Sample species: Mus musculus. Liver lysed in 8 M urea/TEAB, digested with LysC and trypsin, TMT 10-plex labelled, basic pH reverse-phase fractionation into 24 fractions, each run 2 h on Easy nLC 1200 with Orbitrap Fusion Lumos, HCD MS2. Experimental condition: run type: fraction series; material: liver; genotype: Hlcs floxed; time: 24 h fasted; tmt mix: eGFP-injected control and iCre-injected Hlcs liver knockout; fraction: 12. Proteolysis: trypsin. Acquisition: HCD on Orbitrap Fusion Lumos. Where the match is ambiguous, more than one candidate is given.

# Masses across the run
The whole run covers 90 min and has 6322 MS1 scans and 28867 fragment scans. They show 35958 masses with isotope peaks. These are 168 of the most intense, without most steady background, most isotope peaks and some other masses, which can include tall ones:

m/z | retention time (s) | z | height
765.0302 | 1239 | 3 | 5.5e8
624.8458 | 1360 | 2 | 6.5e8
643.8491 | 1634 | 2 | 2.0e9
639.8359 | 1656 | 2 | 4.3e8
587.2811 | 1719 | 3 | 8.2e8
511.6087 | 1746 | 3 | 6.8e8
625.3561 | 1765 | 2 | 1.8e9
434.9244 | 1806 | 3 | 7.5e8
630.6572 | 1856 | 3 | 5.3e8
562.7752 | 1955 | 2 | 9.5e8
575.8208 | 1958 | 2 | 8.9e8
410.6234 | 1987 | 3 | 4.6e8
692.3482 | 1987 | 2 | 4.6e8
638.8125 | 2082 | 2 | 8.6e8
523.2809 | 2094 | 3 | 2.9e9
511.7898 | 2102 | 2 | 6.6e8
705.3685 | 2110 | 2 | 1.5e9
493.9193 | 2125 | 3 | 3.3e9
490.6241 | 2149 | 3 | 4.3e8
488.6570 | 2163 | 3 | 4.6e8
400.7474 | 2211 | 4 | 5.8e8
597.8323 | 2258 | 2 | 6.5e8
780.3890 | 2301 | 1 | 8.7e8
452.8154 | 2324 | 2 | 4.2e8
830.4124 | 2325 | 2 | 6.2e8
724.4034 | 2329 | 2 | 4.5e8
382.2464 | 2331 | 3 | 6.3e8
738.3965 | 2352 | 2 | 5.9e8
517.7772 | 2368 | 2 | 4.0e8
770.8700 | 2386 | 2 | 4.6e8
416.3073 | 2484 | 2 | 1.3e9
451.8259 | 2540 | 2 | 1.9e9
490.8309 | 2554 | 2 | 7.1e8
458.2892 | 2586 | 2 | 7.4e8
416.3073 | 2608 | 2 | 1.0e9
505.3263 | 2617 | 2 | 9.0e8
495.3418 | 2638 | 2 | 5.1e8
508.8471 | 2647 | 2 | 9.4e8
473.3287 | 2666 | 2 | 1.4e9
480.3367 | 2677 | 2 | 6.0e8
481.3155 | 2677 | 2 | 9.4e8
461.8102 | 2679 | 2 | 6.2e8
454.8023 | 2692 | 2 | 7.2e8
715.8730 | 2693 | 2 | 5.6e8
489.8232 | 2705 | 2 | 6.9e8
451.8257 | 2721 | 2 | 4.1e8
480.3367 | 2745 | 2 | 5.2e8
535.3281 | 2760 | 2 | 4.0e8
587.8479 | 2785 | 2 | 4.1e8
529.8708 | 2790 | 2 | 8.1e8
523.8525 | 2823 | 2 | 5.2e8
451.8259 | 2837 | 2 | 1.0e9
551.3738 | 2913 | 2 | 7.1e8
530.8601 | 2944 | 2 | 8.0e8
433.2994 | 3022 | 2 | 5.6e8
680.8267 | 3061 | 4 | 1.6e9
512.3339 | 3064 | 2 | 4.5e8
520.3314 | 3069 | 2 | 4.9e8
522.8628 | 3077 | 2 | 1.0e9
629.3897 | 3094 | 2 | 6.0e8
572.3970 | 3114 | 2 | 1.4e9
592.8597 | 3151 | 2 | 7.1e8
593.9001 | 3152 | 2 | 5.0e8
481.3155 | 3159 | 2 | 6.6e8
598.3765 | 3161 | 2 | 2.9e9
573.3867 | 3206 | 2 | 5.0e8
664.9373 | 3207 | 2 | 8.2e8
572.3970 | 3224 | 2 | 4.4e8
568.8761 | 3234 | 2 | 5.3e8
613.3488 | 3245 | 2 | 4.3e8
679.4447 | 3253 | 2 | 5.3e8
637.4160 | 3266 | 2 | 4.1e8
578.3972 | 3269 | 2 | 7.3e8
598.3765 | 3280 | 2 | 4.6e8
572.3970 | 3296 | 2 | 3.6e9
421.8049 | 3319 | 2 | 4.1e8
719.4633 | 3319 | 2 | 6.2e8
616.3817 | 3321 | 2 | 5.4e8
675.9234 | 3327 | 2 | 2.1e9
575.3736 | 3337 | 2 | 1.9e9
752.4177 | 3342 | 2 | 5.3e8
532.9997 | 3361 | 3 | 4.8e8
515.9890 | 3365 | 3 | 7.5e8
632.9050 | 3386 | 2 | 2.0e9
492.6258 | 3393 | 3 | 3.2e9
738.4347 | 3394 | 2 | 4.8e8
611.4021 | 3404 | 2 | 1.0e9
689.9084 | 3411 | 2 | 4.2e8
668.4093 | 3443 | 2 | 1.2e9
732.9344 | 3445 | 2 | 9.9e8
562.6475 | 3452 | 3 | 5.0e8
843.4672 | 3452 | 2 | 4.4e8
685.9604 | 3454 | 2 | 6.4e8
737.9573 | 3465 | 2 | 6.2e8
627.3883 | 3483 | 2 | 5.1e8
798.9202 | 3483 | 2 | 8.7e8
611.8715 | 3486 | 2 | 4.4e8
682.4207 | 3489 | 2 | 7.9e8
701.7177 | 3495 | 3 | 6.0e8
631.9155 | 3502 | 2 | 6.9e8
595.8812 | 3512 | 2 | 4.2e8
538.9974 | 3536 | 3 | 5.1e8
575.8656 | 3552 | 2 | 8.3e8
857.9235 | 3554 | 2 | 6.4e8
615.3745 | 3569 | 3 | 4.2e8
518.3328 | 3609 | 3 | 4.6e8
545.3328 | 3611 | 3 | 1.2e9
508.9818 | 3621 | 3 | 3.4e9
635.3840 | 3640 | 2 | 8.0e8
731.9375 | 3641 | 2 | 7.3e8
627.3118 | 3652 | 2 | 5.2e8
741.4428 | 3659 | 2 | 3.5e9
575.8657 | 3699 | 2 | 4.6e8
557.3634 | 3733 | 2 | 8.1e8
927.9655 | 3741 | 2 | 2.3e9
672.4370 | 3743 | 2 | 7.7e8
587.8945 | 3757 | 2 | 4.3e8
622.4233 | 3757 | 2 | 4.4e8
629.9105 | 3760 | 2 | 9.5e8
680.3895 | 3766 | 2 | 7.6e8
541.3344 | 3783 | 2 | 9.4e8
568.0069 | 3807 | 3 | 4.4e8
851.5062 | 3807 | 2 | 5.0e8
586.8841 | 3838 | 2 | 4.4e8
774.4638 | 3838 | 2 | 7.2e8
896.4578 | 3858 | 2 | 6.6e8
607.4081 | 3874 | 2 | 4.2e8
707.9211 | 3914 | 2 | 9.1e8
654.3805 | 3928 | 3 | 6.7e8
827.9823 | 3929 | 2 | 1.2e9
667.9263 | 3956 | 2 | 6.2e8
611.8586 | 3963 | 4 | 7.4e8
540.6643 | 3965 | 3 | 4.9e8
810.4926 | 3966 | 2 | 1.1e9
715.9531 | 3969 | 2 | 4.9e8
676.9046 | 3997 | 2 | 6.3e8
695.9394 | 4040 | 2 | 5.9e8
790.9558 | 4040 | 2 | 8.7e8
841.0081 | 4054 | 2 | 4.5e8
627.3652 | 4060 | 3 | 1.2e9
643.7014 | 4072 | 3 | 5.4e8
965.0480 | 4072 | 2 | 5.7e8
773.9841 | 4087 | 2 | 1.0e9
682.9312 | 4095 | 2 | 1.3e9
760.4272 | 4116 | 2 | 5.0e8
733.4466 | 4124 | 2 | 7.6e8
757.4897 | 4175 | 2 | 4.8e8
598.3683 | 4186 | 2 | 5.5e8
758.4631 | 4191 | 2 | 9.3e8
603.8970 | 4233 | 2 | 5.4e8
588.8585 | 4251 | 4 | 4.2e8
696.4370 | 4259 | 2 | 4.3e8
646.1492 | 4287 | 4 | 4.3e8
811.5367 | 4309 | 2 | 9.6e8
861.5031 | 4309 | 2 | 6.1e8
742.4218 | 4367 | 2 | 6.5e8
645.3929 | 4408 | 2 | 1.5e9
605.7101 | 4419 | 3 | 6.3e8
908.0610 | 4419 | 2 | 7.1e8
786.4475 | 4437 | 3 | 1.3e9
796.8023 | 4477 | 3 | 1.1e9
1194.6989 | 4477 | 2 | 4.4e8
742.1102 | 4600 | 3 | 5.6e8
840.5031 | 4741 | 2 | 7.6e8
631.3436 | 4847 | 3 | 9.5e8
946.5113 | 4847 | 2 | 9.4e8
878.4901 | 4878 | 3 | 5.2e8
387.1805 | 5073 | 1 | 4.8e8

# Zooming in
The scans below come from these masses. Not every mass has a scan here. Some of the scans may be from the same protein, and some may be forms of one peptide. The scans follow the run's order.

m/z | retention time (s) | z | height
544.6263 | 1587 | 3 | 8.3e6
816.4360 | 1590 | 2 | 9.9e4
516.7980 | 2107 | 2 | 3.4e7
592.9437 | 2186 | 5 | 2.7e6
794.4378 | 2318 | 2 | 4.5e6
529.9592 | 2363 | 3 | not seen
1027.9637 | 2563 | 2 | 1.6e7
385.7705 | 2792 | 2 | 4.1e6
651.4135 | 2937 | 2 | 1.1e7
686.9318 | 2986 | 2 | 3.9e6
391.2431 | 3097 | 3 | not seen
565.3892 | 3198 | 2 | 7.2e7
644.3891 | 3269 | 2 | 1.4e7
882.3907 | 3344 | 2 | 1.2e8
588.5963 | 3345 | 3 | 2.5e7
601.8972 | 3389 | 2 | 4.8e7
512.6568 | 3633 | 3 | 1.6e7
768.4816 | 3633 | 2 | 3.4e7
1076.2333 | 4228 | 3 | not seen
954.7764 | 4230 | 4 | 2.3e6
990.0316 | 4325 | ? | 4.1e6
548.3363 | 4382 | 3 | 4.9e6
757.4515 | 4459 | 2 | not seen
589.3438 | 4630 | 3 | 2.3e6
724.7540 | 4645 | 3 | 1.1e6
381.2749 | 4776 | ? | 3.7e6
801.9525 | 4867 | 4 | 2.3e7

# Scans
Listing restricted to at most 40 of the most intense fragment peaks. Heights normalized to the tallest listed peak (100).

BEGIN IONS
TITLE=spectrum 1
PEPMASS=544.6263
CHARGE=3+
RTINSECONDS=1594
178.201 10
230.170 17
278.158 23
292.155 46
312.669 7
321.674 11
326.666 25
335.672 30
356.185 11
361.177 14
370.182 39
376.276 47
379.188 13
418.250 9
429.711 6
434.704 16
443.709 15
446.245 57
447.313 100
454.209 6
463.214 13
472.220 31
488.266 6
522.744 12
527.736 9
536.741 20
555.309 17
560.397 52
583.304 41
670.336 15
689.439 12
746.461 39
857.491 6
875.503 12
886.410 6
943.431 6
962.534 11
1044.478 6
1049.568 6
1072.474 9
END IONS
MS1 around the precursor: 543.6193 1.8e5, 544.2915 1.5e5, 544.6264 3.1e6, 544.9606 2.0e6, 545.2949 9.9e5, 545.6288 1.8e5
Top hit: [TMT6plex]-SEHSSEGELAK[TMT6plex]
Confidence: 0.99
Runners-up: none found
Source protein: Basigin (Bsg, P18572)
Ion assignments: whole tag (230.170), b3++ (292.155), b4-H2O++ (326.666), b4++ (335.672), b5-H2O++ (370.182), y1 (376.276), b5++ (379.188), a2 (418.250), b6-H2O++ (434.704), b6++ (443.709), b2 (446.245), y2 (447.313), b7-H2O++ (463.214), b7++ (472.220), b8-H2O++ (527.736), b8++ (536.741), a3 (555.309), y3 (560.397), b3 (583.304), b4 (670.336), y4 (689.439), y5 (746.461), y6-H2O (857.491), y6 (875.503), b6 (886.410), b7 (943.431), y7 (962.534), a8 (1044.478), y8 (1049.568), b8 (1072.474)

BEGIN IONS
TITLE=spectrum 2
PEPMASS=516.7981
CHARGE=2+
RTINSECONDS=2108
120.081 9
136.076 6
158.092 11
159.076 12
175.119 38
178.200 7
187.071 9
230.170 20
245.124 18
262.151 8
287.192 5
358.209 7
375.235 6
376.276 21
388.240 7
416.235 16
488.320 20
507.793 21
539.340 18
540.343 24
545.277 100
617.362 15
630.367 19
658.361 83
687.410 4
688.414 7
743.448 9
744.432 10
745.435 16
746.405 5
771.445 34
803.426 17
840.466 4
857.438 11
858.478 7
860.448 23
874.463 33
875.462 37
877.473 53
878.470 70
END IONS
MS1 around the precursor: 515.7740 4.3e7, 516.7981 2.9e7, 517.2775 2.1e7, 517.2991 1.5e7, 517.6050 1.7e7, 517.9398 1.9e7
Top hit: [TMT6plex]-GEEILSR
Confidence: 0.99
Runners-up: none found
Source protein: Intercellular adhesion molecule 1 (Icam1, P13597)
Ion assignments: y1-NH3 (158.092), y1 (175.119), whole tag (230.170), y2-NH3 (245.124), y2 (262.151), b1 (287.192), y3-NH3 (358.209), y3 (375.235), a2 (388.240), b2 (416.235), y4 (488.320), precursor-H2O++ (507.793), b3 (545.277), y5 (617.362), a4 (630.367), b4 (658.361), a5 (743.448), y6 (746.405), b5 (771.445), b6-H2O (840.466), b6 (858.478)

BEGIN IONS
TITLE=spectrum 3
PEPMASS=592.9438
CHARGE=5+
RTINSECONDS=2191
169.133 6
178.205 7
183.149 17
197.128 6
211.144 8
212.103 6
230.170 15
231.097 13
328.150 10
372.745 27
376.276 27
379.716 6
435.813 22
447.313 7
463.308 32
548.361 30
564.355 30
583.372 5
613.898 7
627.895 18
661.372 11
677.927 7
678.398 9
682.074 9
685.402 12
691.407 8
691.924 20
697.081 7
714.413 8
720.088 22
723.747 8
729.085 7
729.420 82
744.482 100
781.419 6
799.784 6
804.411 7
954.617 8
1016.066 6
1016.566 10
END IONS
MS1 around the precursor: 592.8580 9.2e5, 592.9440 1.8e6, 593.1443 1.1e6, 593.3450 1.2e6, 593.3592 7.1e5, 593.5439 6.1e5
Top hit: [TMT6plex]-LGIK[TMT6plex]PESAQPHRPTTNPNTSK[TMT6plex]
Confidence: 0.90
Runners-up: none found
Source protein: Cysteine and glycine-rich protein 2 (Csrp2, P97314)
Ion assignments: internal-NP (212.103), whole tag (230.170), y1 (376.276), y5-NH3++ (379.716), b4++ (435.813), y2 (463.308), y3 (564.355), b7-H2O++ (583.372), b8++ (627.895), y4-NH3 (661.372), y4 (678.398), b15+++ (691.407), b9++ (691.924), b16+++ (729.420), y12-NH3++ (781.419), b18+++ (799.784)

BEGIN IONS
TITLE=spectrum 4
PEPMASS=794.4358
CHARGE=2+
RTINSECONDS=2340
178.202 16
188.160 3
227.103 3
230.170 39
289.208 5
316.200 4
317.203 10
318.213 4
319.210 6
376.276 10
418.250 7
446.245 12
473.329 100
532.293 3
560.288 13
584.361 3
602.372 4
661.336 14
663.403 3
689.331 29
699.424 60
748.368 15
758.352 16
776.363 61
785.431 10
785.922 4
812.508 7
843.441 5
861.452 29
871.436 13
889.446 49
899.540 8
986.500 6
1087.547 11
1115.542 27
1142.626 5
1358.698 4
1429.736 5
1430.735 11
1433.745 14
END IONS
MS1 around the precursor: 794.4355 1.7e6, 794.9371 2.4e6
Top hit: [TMT6plex]-SENESLPEPK[TMT6plex]
Confidence: 0.99
Runners-up: none found
Source protein: MICOS complex subunit Mic27 (Apool, Q78IK4)
Ion assignments: internal-PE (227.103), whole tag (230.170), a1 (289.208), b1 (317.203), y1 (376.276), a2 (418.250), b2 (446.245), y2 (473.329), a3 (532.293), b3 (560.288), y3-H2O (584.361), y3 (602.372), a4 (661.336), b4 (689.331), y4 (699.424), a5 (748.368), b5-H2O (758.352), b5 (776.363), precursor-H2O++ (785.431), precursor-NH3++ (785.922), y5 (812.508), a6 (861.452), b6-H2O (871.436), b6 (889.446), y6 (899.540), b7 (986.500), a8 (1087.547), b8 (1115.542), y8 (1142.626)

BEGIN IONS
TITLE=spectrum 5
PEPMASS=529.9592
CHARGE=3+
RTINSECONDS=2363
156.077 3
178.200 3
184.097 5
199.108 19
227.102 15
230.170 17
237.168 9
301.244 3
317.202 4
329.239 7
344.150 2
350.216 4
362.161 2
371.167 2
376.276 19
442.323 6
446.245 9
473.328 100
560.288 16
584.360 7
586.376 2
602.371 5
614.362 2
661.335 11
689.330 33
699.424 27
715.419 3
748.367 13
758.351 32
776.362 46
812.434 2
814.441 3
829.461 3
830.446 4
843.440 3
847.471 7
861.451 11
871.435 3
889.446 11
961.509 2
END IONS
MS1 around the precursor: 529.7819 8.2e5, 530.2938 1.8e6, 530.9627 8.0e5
The same neutral mass as scan 4, at another charge and at about the same time. The peaks in common include that scan's b3, b4, b5, b6, y1, y2, y3 and y4.
Top hit: [TMT6plex]-SENESLPEPK[TMT6plex]
Confidence: 0.99
Runners-up: none found
Source protein: MICOS complex subunit Mic27 (Apool, Q78IK4)
Ion assignments: internal-PE-CO (199.108), internal-PE (227.102), whole tag (230.170), y2++ (237.168), b1 (317.202), y4++ (350.216), y1 (376.276), b2 (446.245), y2 (473.328), b3 (560.288), y3-H2O (584.360), y3 (602.371), a4 (661.335), b4 (689.330), y4 (699.424), a5 (748.367), b5-H2O (758.351), b5 (776.362), a6 (861.451), b6-H2O (871.435), b6 (889.446)

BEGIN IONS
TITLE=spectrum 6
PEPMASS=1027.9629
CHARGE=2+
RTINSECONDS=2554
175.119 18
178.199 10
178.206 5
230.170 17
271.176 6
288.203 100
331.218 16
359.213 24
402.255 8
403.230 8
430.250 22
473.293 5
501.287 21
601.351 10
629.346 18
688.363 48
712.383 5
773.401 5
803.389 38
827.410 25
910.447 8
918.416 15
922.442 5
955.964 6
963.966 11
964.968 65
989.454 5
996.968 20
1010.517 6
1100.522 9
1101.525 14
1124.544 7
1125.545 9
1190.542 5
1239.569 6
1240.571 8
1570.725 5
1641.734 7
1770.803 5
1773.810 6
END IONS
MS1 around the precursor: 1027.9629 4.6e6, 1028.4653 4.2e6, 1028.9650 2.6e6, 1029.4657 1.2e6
Top hit: unassigned

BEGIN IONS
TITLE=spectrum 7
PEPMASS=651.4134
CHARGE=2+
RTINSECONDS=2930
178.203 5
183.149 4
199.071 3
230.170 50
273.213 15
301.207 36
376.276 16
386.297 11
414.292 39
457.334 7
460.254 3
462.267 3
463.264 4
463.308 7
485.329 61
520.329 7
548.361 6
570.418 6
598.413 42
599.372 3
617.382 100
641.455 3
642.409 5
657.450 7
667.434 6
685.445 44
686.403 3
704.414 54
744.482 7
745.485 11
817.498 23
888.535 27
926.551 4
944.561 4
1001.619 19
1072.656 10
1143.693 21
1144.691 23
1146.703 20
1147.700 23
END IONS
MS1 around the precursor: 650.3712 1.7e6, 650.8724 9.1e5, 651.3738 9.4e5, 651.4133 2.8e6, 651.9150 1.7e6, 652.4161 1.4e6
Top hit: [TMT6plex]-ALALSPGSK[TMT6plex]
Confidence: 0.99
Runners-up: none found
Source protein: Probable D-lactate dehydrogenase, mitochondrial (Ldhd, Q7TNG8)
Ion assignments: whole tag (230.170), a1 (273.213), b1 (301.207), y1 (376.276), a2 (386.297), b2 (414.292), a3 (457.334), y2 (463.308), b3 (485.329), y3 (520.329), a4 (570.418), b4 (598.413), y4-H2O (599.372), y4 (617.382), precursor-H2O++ (642.409), a5 (657.450), b5-H2O (667.434), b5 (685.445), y5-H2O (686.403), y5 (704.414), y6 (817.498), y7 (888.535), b8 (926.551), y8 (1001.619)

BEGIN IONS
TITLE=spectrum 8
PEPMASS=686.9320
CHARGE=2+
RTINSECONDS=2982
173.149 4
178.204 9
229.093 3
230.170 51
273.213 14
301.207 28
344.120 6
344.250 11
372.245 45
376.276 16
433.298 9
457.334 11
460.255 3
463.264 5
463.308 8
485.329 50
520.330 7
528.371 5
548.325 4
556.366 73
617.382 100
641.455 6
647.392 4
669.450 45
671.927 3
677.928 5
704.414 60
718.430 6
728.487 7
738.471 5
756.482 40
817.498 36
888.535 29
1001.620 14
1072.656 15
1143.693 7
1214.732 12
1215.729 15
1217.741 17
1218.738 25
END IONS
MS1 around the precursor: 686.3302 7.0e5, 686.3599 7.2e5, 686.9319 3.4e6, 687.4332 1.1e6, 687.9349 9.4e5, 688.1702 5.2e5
Compared with scan 7, the neutral mass is about 71.04 Da heavier. Shared peaks include scan 7's y1, y2, y3, y4, y5, y6, y7 and y8. Moved by the same mass: scan 7's b2 to 485.329 (b3 here), b3 to 556.366 (b4 here), b4 to 669.450 (b5 here), b5 to 756.482 (b6 here).
Top hit: [TMT6plex]-AALALSPGSK[TMT6plex]
Confidence: 0.99
Runners-up: none found
Source protein: Probable D-lactate dehydrogenase, mitochondrial (Ldhd, Q7TNG8)
Ion assignments: whole tag (230.170), a1 (273.213), b1 (301.207), a2 (344.250), b2 (372.245), y1 (376.276), a3 (457.334), y2 (463.308), b3 (485.329), y3 (520.330), a4 (528.371), b4 (556.366), y4 (617.382), a5 (641.455), b5 (669.450), precursor-H2O++ (677.928), y5 (704.414), a6 (728.487), b6-H2O (738.471), b6 (756.482), y6 (817.498), y7 (888.535), y8 (1001.620), y9 (1072.656)

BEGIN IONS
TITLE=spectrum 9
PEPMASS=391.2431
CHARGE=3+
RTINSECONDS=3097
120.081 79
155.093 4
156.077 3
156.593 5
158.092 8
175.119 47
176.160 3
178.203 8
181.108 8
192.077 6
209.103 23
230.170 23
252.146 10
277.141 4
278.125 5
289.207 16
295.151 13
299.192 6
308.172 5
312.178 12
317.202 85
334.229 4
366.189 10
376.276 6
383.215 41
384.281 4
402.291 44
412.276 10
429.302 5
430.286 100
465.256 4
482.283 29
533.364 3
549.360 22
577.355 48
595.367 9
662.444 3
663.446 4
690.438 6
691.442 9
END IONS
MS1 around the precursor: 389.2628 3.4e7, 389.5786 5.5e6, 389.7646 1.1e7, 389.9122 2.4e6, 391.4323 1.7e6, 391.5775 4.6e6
Top hit: [TMT6plex]-SIFLVAHR
Confidence: 0.99
Runners-up: none found
Source protein: Signal peptidase complex subunit 2 (Spcs2, Q9CYN2)
Ion assignments: immonium F (120.081), y2++ (156.593), y1-NH3 (158.092), y1 (175.119), internal-AH-CO (181.108), internal-AH (209.103), whole tag (230.170), a1 (289.207), y2-NH3 (295.151), internal-VAH (308.172), y2 (312.178), b1 (317.202), y3-NH3 (366.189), y3 (383.215), a2 (402.291), b2-H2O (412.276), b2 (430.286), y4-NH3 (465.256), y4 (482.283), a3 (549.360), b3 (577.355), y5 (595.367), a4 (662.444), b4 (690.438)

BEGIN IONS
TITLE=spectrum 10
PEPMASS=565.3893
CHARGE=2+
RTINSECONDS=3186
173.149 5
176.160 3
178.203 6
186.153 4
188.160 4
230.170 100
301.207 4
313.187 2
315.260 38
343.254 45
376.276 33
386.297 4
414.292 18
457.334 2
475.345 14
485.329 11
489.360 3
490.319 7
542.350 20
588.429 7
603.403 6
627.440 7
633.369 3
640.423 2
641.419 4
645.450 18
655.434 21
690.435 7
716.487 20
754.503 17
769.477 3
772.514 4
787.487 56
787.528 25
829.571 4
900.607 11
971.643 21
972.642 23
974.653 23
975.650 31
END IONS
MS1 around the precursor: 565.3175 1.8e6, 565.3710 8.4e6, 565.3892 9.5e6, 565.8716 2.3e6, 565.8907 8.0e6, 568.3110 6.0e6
Top hit: [TMT6plex]-IAAGLVK[TMT6plex]
Confidence: 0.99
Runners-up: none found
Source protein: Aldo-keto reductase family 1, member C19 (Akr1c19, G3X9Y6)
Ion assignments: whole tag (230.170), internal-AAGL (313.187), a1 (315.260), b1 (343.254), y1 (376.276), a2 (386.297), b2 (414.292), a3 (457.334), y2 (475.345), b3 (485.329), b4 (542.350), y3 (588.429), y4-H2O (627.440), y4 (645.450), b5 (655.434), y5 (716.487), b6 (754.503), y6 (787.528)

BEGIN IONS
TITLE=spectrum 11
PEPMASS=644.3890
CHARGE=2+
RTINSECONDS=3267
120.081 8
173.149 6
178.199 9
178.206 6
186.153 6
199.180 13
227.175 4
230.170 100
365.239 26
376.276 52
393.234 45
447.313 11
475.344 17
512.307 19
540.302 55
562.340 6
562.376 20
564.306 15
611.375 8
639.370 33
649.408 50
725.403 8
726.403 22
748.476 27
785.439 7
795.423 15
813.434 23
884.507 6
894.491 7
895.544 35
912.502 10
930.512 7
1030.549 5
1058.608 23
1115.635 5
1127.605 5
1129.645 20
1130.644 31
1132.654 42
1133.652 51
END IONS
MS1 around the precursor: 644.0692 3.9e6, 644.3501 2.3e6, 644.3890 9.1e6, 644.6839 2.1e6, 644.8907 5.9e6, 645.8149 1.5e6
Top hit: [TMT6plex]-YFVSSVK[TMT6plex]
Confidence: 0.99
Runners-up: none found
Source protein: Mannose-binding protein C (Mbl2, P41317)
Ion assignments: immonium F (120.081), whole tag (230.170), a1 (365.239), y1 (376.276), b1 (393.234), y2 (475.344), a2 (512.307), b2 (540.302), y3 (562.376), a3 (611.375), b3 (639.370), y4 (649.408), b4 (726.403), y5 (748.476), a5 (785.439), b5-H2O (795.423), b5 (813.434), a6 (884.507), b6-H2O (894.491), y6 (895.544), b6 (912.502)

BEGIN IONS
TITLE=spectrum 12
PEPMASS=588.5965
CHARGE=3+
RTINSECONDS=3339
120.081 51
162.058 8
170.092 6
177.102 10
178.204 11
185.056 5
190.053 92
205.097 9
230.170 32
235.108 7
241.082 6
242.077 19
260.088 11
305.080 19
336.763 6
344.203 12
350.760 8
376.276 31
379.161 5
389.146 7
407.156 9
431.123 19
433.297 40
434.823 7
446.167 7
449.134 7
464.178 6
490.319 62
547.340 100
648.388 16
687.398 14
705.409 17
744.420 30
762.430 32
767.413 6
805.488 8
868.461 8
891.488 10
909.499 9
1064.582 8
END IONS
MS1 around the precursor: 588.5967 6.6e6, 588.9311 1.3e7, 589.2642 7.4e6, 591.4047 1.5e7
Top hit: [Acetyl]-M[Oxidation]DSGFGSDFGGTGGGK[TMT6plex]
Confidence: 0.99
Runners-up: none found
Source protein: Mitochondrial import inner membrane translocase subunit Tim13 (Timm13, P62075)
Ion assignments: immonium F (120.081), a1 (162.058), internal-GF-CO (177.102), b1 (190.053), internal-GF (205.097), whole tag (230.170), b2-CH4SO (241.082), internal-DSG-H2O (242.077), internal-DSG (260.088), b2 (305.080), y6-H2O++ (344.203), y1 (376.276), internal-DSGF (407.156), b4-H2O (431.123), y2 (433.297), b4 (449.134), y3 (490.319), y4 (547.340), y5 (648.388), y6-H2O (687.398), y6 (705.409), y7-H2O (744.420), y7 (762.430), y8-H2O (891.488), y8 (909.499)

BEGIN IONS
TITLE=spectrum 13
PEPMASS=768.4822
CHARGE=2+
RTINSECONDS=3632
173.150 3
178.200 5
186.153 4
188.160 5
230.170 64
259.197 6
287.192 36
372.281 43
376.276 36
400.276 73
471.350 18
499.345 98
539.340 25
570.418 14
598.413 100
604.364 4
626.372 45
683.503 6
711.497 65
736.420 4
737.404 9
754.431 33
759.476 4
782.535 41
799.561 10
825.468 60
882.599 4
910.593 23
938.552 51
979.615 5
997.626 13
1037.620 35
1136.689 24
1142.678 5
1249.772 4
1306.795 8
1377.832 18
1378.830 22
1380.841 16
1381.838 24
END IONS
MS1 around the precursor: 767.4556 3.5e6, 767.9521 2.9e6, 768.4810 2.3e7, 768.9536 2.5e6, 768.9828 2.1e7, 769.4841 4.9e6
Top hit: [TMT6plex]-GIVVLAQSYK[TMT6plex]
Confidence: 0.99
Runners-up: none found
Source protein: Aldo-keto reductase family 1, member C19 (Akr1c19, G3X9Y6)
Ion assignments: whole tag (230.170), a1 (259.197), b1 (287.192), a2 (372.281), y1 (376.276), b2 (400.276), a3 (471.350), b3 (499.345), y2 (539.340), a4 (570.418), b4 (598.413), y3 (626.372), a5 (683.503), b5 (711.497), y4-H2O (736.420), y4-NH3 (737.404), y4 (754.431), precursor-H2O++ (759.476), b6 (782.535), y5 (825.468), a7 (882.599), b7 (910.593), y6 (938.552), b8-H2O (979.615), b8 (997.626), y7 (1037.620), y8 (1136.689), b9-H2O (1142.678), y9 (1249.772)

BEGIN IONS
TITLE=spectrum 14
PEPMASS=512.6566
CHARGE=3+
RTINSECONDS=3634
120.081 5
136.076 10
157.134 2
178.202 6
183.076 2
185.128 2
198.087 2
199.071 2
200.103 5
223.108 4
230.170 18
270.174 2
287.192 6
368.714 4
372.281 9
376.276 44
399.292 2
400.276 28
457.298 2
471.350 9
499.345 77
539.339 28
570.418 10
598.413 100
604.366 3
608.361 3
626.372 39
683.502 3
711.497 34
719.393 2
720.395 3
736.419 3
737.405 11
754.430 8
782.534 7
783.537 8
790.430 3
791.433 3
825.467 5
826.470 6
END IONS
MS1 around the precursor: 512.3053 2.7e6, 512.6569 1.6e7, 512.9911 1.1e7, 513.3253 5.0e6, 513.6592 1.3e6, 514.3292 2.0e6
Same neutral mass as scan 13, in a different charge state and at about the same time. Shared peaks include that scan's b4, b5, b6, y1, y2, y3, y4 and y5.
Top hit: [TMT6plex]-GIVVLAQSYK[TMT6plex]
Confidence: 0.99
Runners-up: none found
Source protein: Aldo-keto reductase family 1, member C19 (Akr1c19, G3X9Y6)
Ion assignments: immonium Y (136.076), internal-LA-CO (157.134), internal-LA (185.128), internal-AQ (200.103), whole tag (230.170), y2++ (270.174), b1 (287.192), y4-H2O++ (368.714), a2 (372.281), y1 (376.276), b2 (400.276), a3 (471.350), b3 (499.345), y2 (539.339), a4 (570.418), b4 (598.413), y3-H2O (608.361), y3 (626.372), a5 (683.502), b5 (711.497), y4-H2O (736.419), y4-NH3 (737.405), y4 (754.430), b6 (782.534), y5 (825.467)

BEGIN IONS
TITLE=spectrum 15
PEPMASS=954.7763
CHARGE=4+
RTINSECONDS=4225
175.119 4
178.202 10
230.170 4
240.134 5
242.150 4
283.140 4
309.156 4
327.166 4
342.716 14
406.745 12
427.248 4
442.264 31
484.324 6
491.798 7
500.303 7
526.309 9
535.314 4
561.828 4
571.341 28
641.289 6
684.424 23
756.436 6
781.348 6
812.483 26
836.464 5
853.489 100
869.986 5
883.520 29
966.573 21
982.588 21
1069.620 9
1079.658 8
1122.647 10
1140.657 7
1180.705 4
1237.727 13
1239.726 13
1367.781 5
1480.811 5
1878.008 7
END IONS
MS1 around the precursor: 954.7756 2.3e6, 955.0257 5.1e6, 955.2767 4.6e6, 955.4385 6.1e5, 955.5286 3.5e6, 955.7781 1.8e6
Top hit: [TMT6plex]-AQAALQAVSAVQSGNLSLPGATANEGTLLPGQSPVLR
Confidence: 0.99
Runners-up: none found
Source protein: Polypyrimidine tract-binding protein 3 (Ptbp3, Q8BHD7)
Ion assignments: y1 (175.119), whole tag (230.170), internal-LQ (242.150), internal-PGQ (283.140), internal-PGAT (327.166), y8++ (427.248), y4 (484.324), b3 (500.303), b4 (571.341), b5 (684.424), y7 (756.436), b6 (812.483), y8-NH3 (836.464), y8 (853.489), b7 (883.520), y9 (966.573), b8 (982.588), b9 (1069.620), y10 (1079.658), b10-H2O (1122.647), b10 (1140.657), y11 (1180.705), y12 (1237.727), b11 (1239.726), b12 (1367.781), y14 (1480.811), y19 (1878.008)

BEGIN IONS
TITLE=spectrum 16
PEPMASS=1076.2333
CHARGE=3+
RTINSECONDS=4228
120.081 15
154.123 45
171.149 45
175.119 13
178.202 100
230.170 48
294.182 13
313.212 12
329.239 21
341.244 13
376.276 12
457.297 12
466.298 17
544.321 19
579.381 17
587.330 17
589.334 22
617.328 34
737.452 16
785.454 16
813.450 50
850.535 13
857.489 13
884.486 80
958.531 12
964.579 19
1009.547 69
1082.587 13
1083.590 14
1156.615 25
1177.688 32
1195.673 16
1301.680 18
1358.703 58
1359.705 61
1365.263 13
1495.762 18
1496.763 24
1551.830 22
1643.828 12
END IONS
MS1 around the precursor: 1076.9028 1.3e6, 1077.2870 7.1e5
Top hit: [TMT6plex]-LNC[Carbamidomethyl]PVAPTLFLEFHGSQQTLAEQLQR
Confidence: 0.99
Runners-up: none found
Source protein: Probable D-lactate dehydrogenase, mitochondrial (Ldhd, Q7TNG8)
Ion assignments: immonium F (120.081), y1 (175.119), whole tag (230.170), b2 (457.297), y4 (544.321), a3 (589.334), b3 (617.328), a5 (785.454), b5 (813.450), y7 (857.489), b6 (884.486), y8 (958.531), b8 (1082.587), b8 M+1 (1083.590), b9 (1195.673), y11 (1301.680), y12 (1358.703), y12 M+1 (1359.705), y13 (1495.762), y13 M+1 (1496.763)

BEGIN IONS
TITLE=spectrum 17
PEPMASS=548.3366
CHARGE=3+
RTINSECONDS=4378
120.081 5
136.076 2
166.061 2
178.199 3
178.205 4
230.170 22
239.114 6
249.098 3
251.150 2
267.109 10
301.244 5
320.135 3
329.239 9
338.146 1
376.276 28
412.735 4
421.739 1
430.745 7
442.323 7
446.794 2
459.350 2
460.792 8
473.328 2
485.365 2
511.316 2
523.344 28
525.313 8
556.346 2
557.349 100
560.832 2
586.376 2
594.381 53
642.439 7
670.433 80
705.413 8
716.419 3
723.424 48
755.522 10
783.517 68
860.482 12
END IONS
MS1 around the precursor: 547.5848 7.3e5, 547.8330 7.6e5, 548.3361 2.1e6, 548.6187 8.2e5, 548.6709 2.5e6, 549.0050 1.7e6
Top hit: [TMT6plex]-VLDLLHEAFK[TMT6plex]
Confidence: 0.99
Runners-up: none found
Source protein: E3 ubiquitin-protein ligase DTX3L (Dtx3l, Q3UIR3)
Ion assignments: immonium F (120.081), whole tag (230.170), internal-HE-CO (239.114), internal-HE-H2O (249.098), internal-LH (251.150), internal-HE (267.109), a1 (301.244), internal-HEA-H2O (320.135), b1 (329.239), internal-HEA (338.146), y1 (376.276), y5-H2O++ (421.739), y5++ (430.745), b2 (442.323), b6++ (460.792), y2 (523.344), b7++ (525.313), b3 (557.349), b8++ (560.832), y3 (594.381), a4 (642.439), b4 (670.433), y4-H2O (705.413), y4 (723.424), a5 (755.522), b5 (783.517), y5 (860.482)

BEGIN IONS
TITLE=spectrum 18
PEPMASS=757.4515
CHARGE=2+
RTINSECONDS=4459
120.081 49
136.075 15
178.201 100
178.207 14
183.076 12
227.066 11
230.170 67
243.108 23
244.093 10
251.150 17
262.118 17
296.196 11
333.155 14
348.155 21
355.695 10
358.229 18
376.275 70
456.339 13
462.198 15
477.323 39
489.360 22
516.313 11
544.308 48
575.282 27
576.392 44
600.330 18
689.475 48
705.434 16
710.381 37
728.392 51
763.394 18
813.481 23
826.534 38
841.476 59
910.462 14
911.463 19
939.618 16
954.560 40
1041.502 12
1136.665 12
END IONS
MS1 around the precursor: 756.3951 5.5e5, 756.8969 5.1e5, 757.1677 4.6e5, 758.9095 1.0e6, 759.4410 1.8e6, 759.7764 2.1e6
Top hit: [Acetyl]-SAFNLLHLVTK[TMT6plex]
Confidence: 0.99
Runners-up: none found
Source protein: Methionine-R-sulfoxide reductase B3, mitochondrial (Msrb3, Q8BU85)
Ion assignments: immonium F (120.081), b2-H2O (183.076), whole tag (230.170), internal-AFN (333.155), b3 (348.155), y1 (376.275), b4 (462.198), y2 (477.323), b5 (575.282), y3 (576.392), y4 (689.475), y5 (826.534), y6 (939.618)

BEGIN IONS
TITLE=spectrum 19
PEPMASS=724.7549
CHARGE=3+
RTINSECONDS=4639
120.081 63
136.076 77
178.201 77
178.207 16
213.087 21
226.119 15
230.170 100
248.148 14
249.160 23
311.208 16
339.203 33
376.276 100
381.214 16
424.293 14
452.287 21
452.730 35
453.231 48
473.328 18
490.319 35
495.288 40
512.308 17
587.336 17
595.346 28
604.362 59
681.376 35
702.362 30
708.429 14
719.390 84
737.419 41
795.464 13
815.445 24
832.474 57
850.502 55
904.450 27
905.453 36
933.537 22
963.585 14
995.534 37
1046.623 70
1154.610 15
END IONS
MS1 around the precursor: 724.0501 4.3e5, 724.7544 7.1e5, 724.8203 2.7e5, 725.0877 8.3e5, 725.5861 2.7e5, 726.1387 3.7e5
Top hit: LPAGLPTSLLTLYLDNNK[TMT6plex]
Confidence: 0.99
Runners-up: none found
Source protein: Lumican (Lum, P51885)
Ion assignments: immonium Y (136.076), internal-PAG (226.119), whole tag (230.170), a4 (311.208), b4 (339.203), y1 (376.276), a5 (424.293), b5 (452.287), y2 (490.319), internal-PTSLL (512.308), y3-NH3 (587.336), y3 (604.362), y4-NH3 (702.362), y4 (719.390), b8 (737.419), y5-NH3 (815.445), y5 (832.474), b9 (850.502), b10 (963.585), y6 (995.534), b11-H2O (1046.623)

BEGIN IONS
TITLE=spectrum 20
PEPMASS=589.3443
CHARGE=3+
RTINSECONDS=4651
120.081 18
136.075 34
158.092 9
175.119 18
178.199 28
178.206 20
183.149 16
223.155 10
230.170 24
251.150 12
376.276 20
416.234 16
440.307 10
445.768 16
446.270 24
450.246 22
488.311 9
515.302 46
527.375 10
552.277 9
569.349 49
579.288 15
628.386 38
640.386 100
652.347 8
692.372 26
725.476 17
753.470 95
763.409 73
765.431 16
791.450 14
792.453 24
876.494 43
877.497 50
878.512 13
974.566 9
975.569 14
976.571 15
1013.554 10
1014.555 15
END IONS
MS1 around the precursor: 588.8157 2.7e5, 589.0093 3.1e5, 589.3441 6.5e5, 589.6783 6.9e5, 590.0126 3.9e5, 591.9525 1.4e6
Top hit: [TMT6plex]-PLEAIHLALEAGFR
Confidence: 0.99
Runners-up: none found
Source protein: Aldo-keto reductase family 1, member C19 (Akr1c19, G3X9Y6)
Ion assignments: immonium F (120.081), y1-NH3 (158.092), y1 (175.119), internal-IH-CO (223.155), whole tag (230.170), internal-IH (251.150), b2 (440.307), b6++ (445.768), y4 (450.246), b3 (569.349), y5 (579.288), b4 (640.386), y6 (692.372), a5 (725.476), b5 (753.470), y7 (763.409), y8 (876.494), y9 (1013.554)

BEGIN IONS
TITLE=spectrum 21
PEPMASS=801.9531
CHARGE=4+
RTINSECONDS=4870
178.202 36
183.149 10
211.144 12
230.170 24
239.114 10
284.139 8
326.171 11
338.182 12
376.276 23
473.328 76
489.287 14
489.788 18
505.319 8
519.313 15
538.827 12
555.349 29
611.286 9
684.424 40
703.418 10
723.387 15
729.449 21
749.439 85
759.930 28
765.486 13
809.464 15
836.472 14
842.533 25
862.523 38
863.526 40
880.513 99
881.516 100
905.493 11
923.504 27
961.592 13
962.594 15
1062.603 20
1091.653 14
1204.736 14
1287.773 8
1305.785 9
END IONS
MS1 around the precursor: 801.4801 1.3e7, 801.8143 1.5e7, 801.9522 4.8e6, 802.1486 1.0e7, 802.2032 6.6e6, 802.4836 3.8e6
Top hit: [TMT6plex]-AFAPILPHLAEEVFQHIPYVTEPK[TMT6plex]
Confidence: 0.90
Runners-up: none found
Source protein: Isoleucine--tRNA ligase, mitochondrial (Iars2, Q8BIJ6)
Ion assignments: whole tag (230.170), y1 (376.276), y2 (473.328), b3 (519.313), b8++ (538.827), y4 (703.418), b5 (729.449), b12++ (759.930), b13++ (809.464), b6 (842.533), y7 (1062.603)

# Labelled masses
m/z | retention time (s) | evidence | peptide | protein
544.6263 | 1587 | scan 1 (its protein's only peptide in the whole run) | [TMT6plex]-SEHSSEGELAK[TMT6plex] | Bsg (rests on one peptide)
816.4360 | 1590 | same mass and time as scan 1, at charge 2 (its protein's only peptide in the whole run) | [TMT6plex]-SEHSSEGELAK[TMT6plex] | Bsg (rests on one peptide)
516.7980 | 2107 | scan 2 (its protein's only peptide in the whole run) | [TMT6plex]-GEEILSR | Icam1 (rests on one peptide)
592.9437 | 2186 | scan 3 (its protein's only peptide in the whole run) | [TMT6plex]-LGIK[TMT6plex]PESAQPHRPTTNPNTSK[TMT6plex] | Csrp2 (rests on one peptide)
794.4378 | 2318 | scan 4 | [TMT6plex]-SENESLPEPK[TMT6plex] | Apool
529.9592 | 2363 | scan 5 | [TMT6plex]-SENESLPEPK[TMT6plex] | Apool
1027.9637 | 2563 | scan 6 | no label | -
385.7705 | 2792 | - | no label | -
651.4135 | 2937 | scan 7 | [TMT6plex]-ALALSPGSK[TMT6plex] | Ldhd
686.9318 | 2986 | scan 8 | [TMT6plex]-AALALSPGSK[TMT6plex] | Ldhd
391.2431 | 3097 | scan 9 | [TMT6plex]-SIFLVAHR | Spcs2
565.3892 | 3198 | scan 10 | [TMT6plex]-IAAGLVK[TMT6plex] | Akr1c19
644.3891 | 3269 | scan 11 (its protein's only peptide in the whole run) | [TMT6plex]-YFVSSVK[TMT6plex] | Mbl2 (rests on one peptide)
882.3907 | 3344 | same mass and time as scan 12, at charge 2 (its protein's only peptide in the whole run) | [Acetyl]-M[Oxidation]DSGFGSDFGGTGGGK[TMT6plex] | Timm13 (rests on one peptide)
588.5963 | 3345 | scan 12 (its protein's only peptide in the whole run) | [Acetyl]-M[Oxidation]DSGFGSDFGGTGGGK[TMT6plex] | Timm13 (rests on one peptide)
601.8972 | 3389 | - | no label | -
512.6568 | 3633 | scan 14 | [TMT6plex]-GIVVLAQSYK[TMT6plex] | Akr1c19
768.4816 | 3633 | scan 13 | [TMT6plex]-GIVVLAQSYK[TMT6plex] | Akr1c19
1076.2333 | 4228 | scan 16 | [TMT6plex]-LNC[Carbamidomethyl]PVAPTLFLEFHGSQQTLAEQLQR | Ldhd
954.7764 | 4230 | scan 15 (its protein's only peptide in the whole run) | [TMT6plex]-AQAALQAVSAVQSGNLSLPGATANEGTLLPGQSPVLR | Ptbp3 (rests on one peptide)
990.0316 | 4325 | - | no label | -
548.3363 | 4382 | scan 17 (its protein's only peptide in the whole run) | [TMT6plex]-VLDLLHEAFK[TMT6plex] | Dtx3l (rests on one peptide)
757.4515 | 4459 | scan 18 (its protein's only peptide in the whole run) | [Acetyl]-SAFNLLHLVTK[TMT6plex] | Msrb3 (rests on one peptide)
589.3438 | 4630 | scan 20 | [TMT6plex]-PLEAIHLALEAGFR | Akr1c19
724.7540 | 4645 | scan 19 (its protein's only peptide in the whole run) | LPAGLPTSLLTLYLDNNK[TMT6plex] | Lum (rests on one peptide)
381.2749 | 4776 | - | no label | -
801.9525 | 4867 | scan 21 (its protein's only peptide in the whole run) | [TMT6plex]-AFAPILPHLAEEVFQHIPYVTEPK[TMT6plex] | Iars2 (rests on one peptide)

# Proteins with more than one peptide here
- Scans 7, 8 and 16: 3 peptides of Probable D-lactate dehydrogenase, mitochondrial (Ldhd, Q7TNG8). These scans cover residues 293-318 and 353-362 of its 484 residues.
- Scans 10, 13, 14 and 20: 3 peptides of Aldo-keto reductase family 1, member C19 (Akr1c19, G3X9Y6). These scans cover residues 34-47, 69-75 and 264-273 of its 323 residues.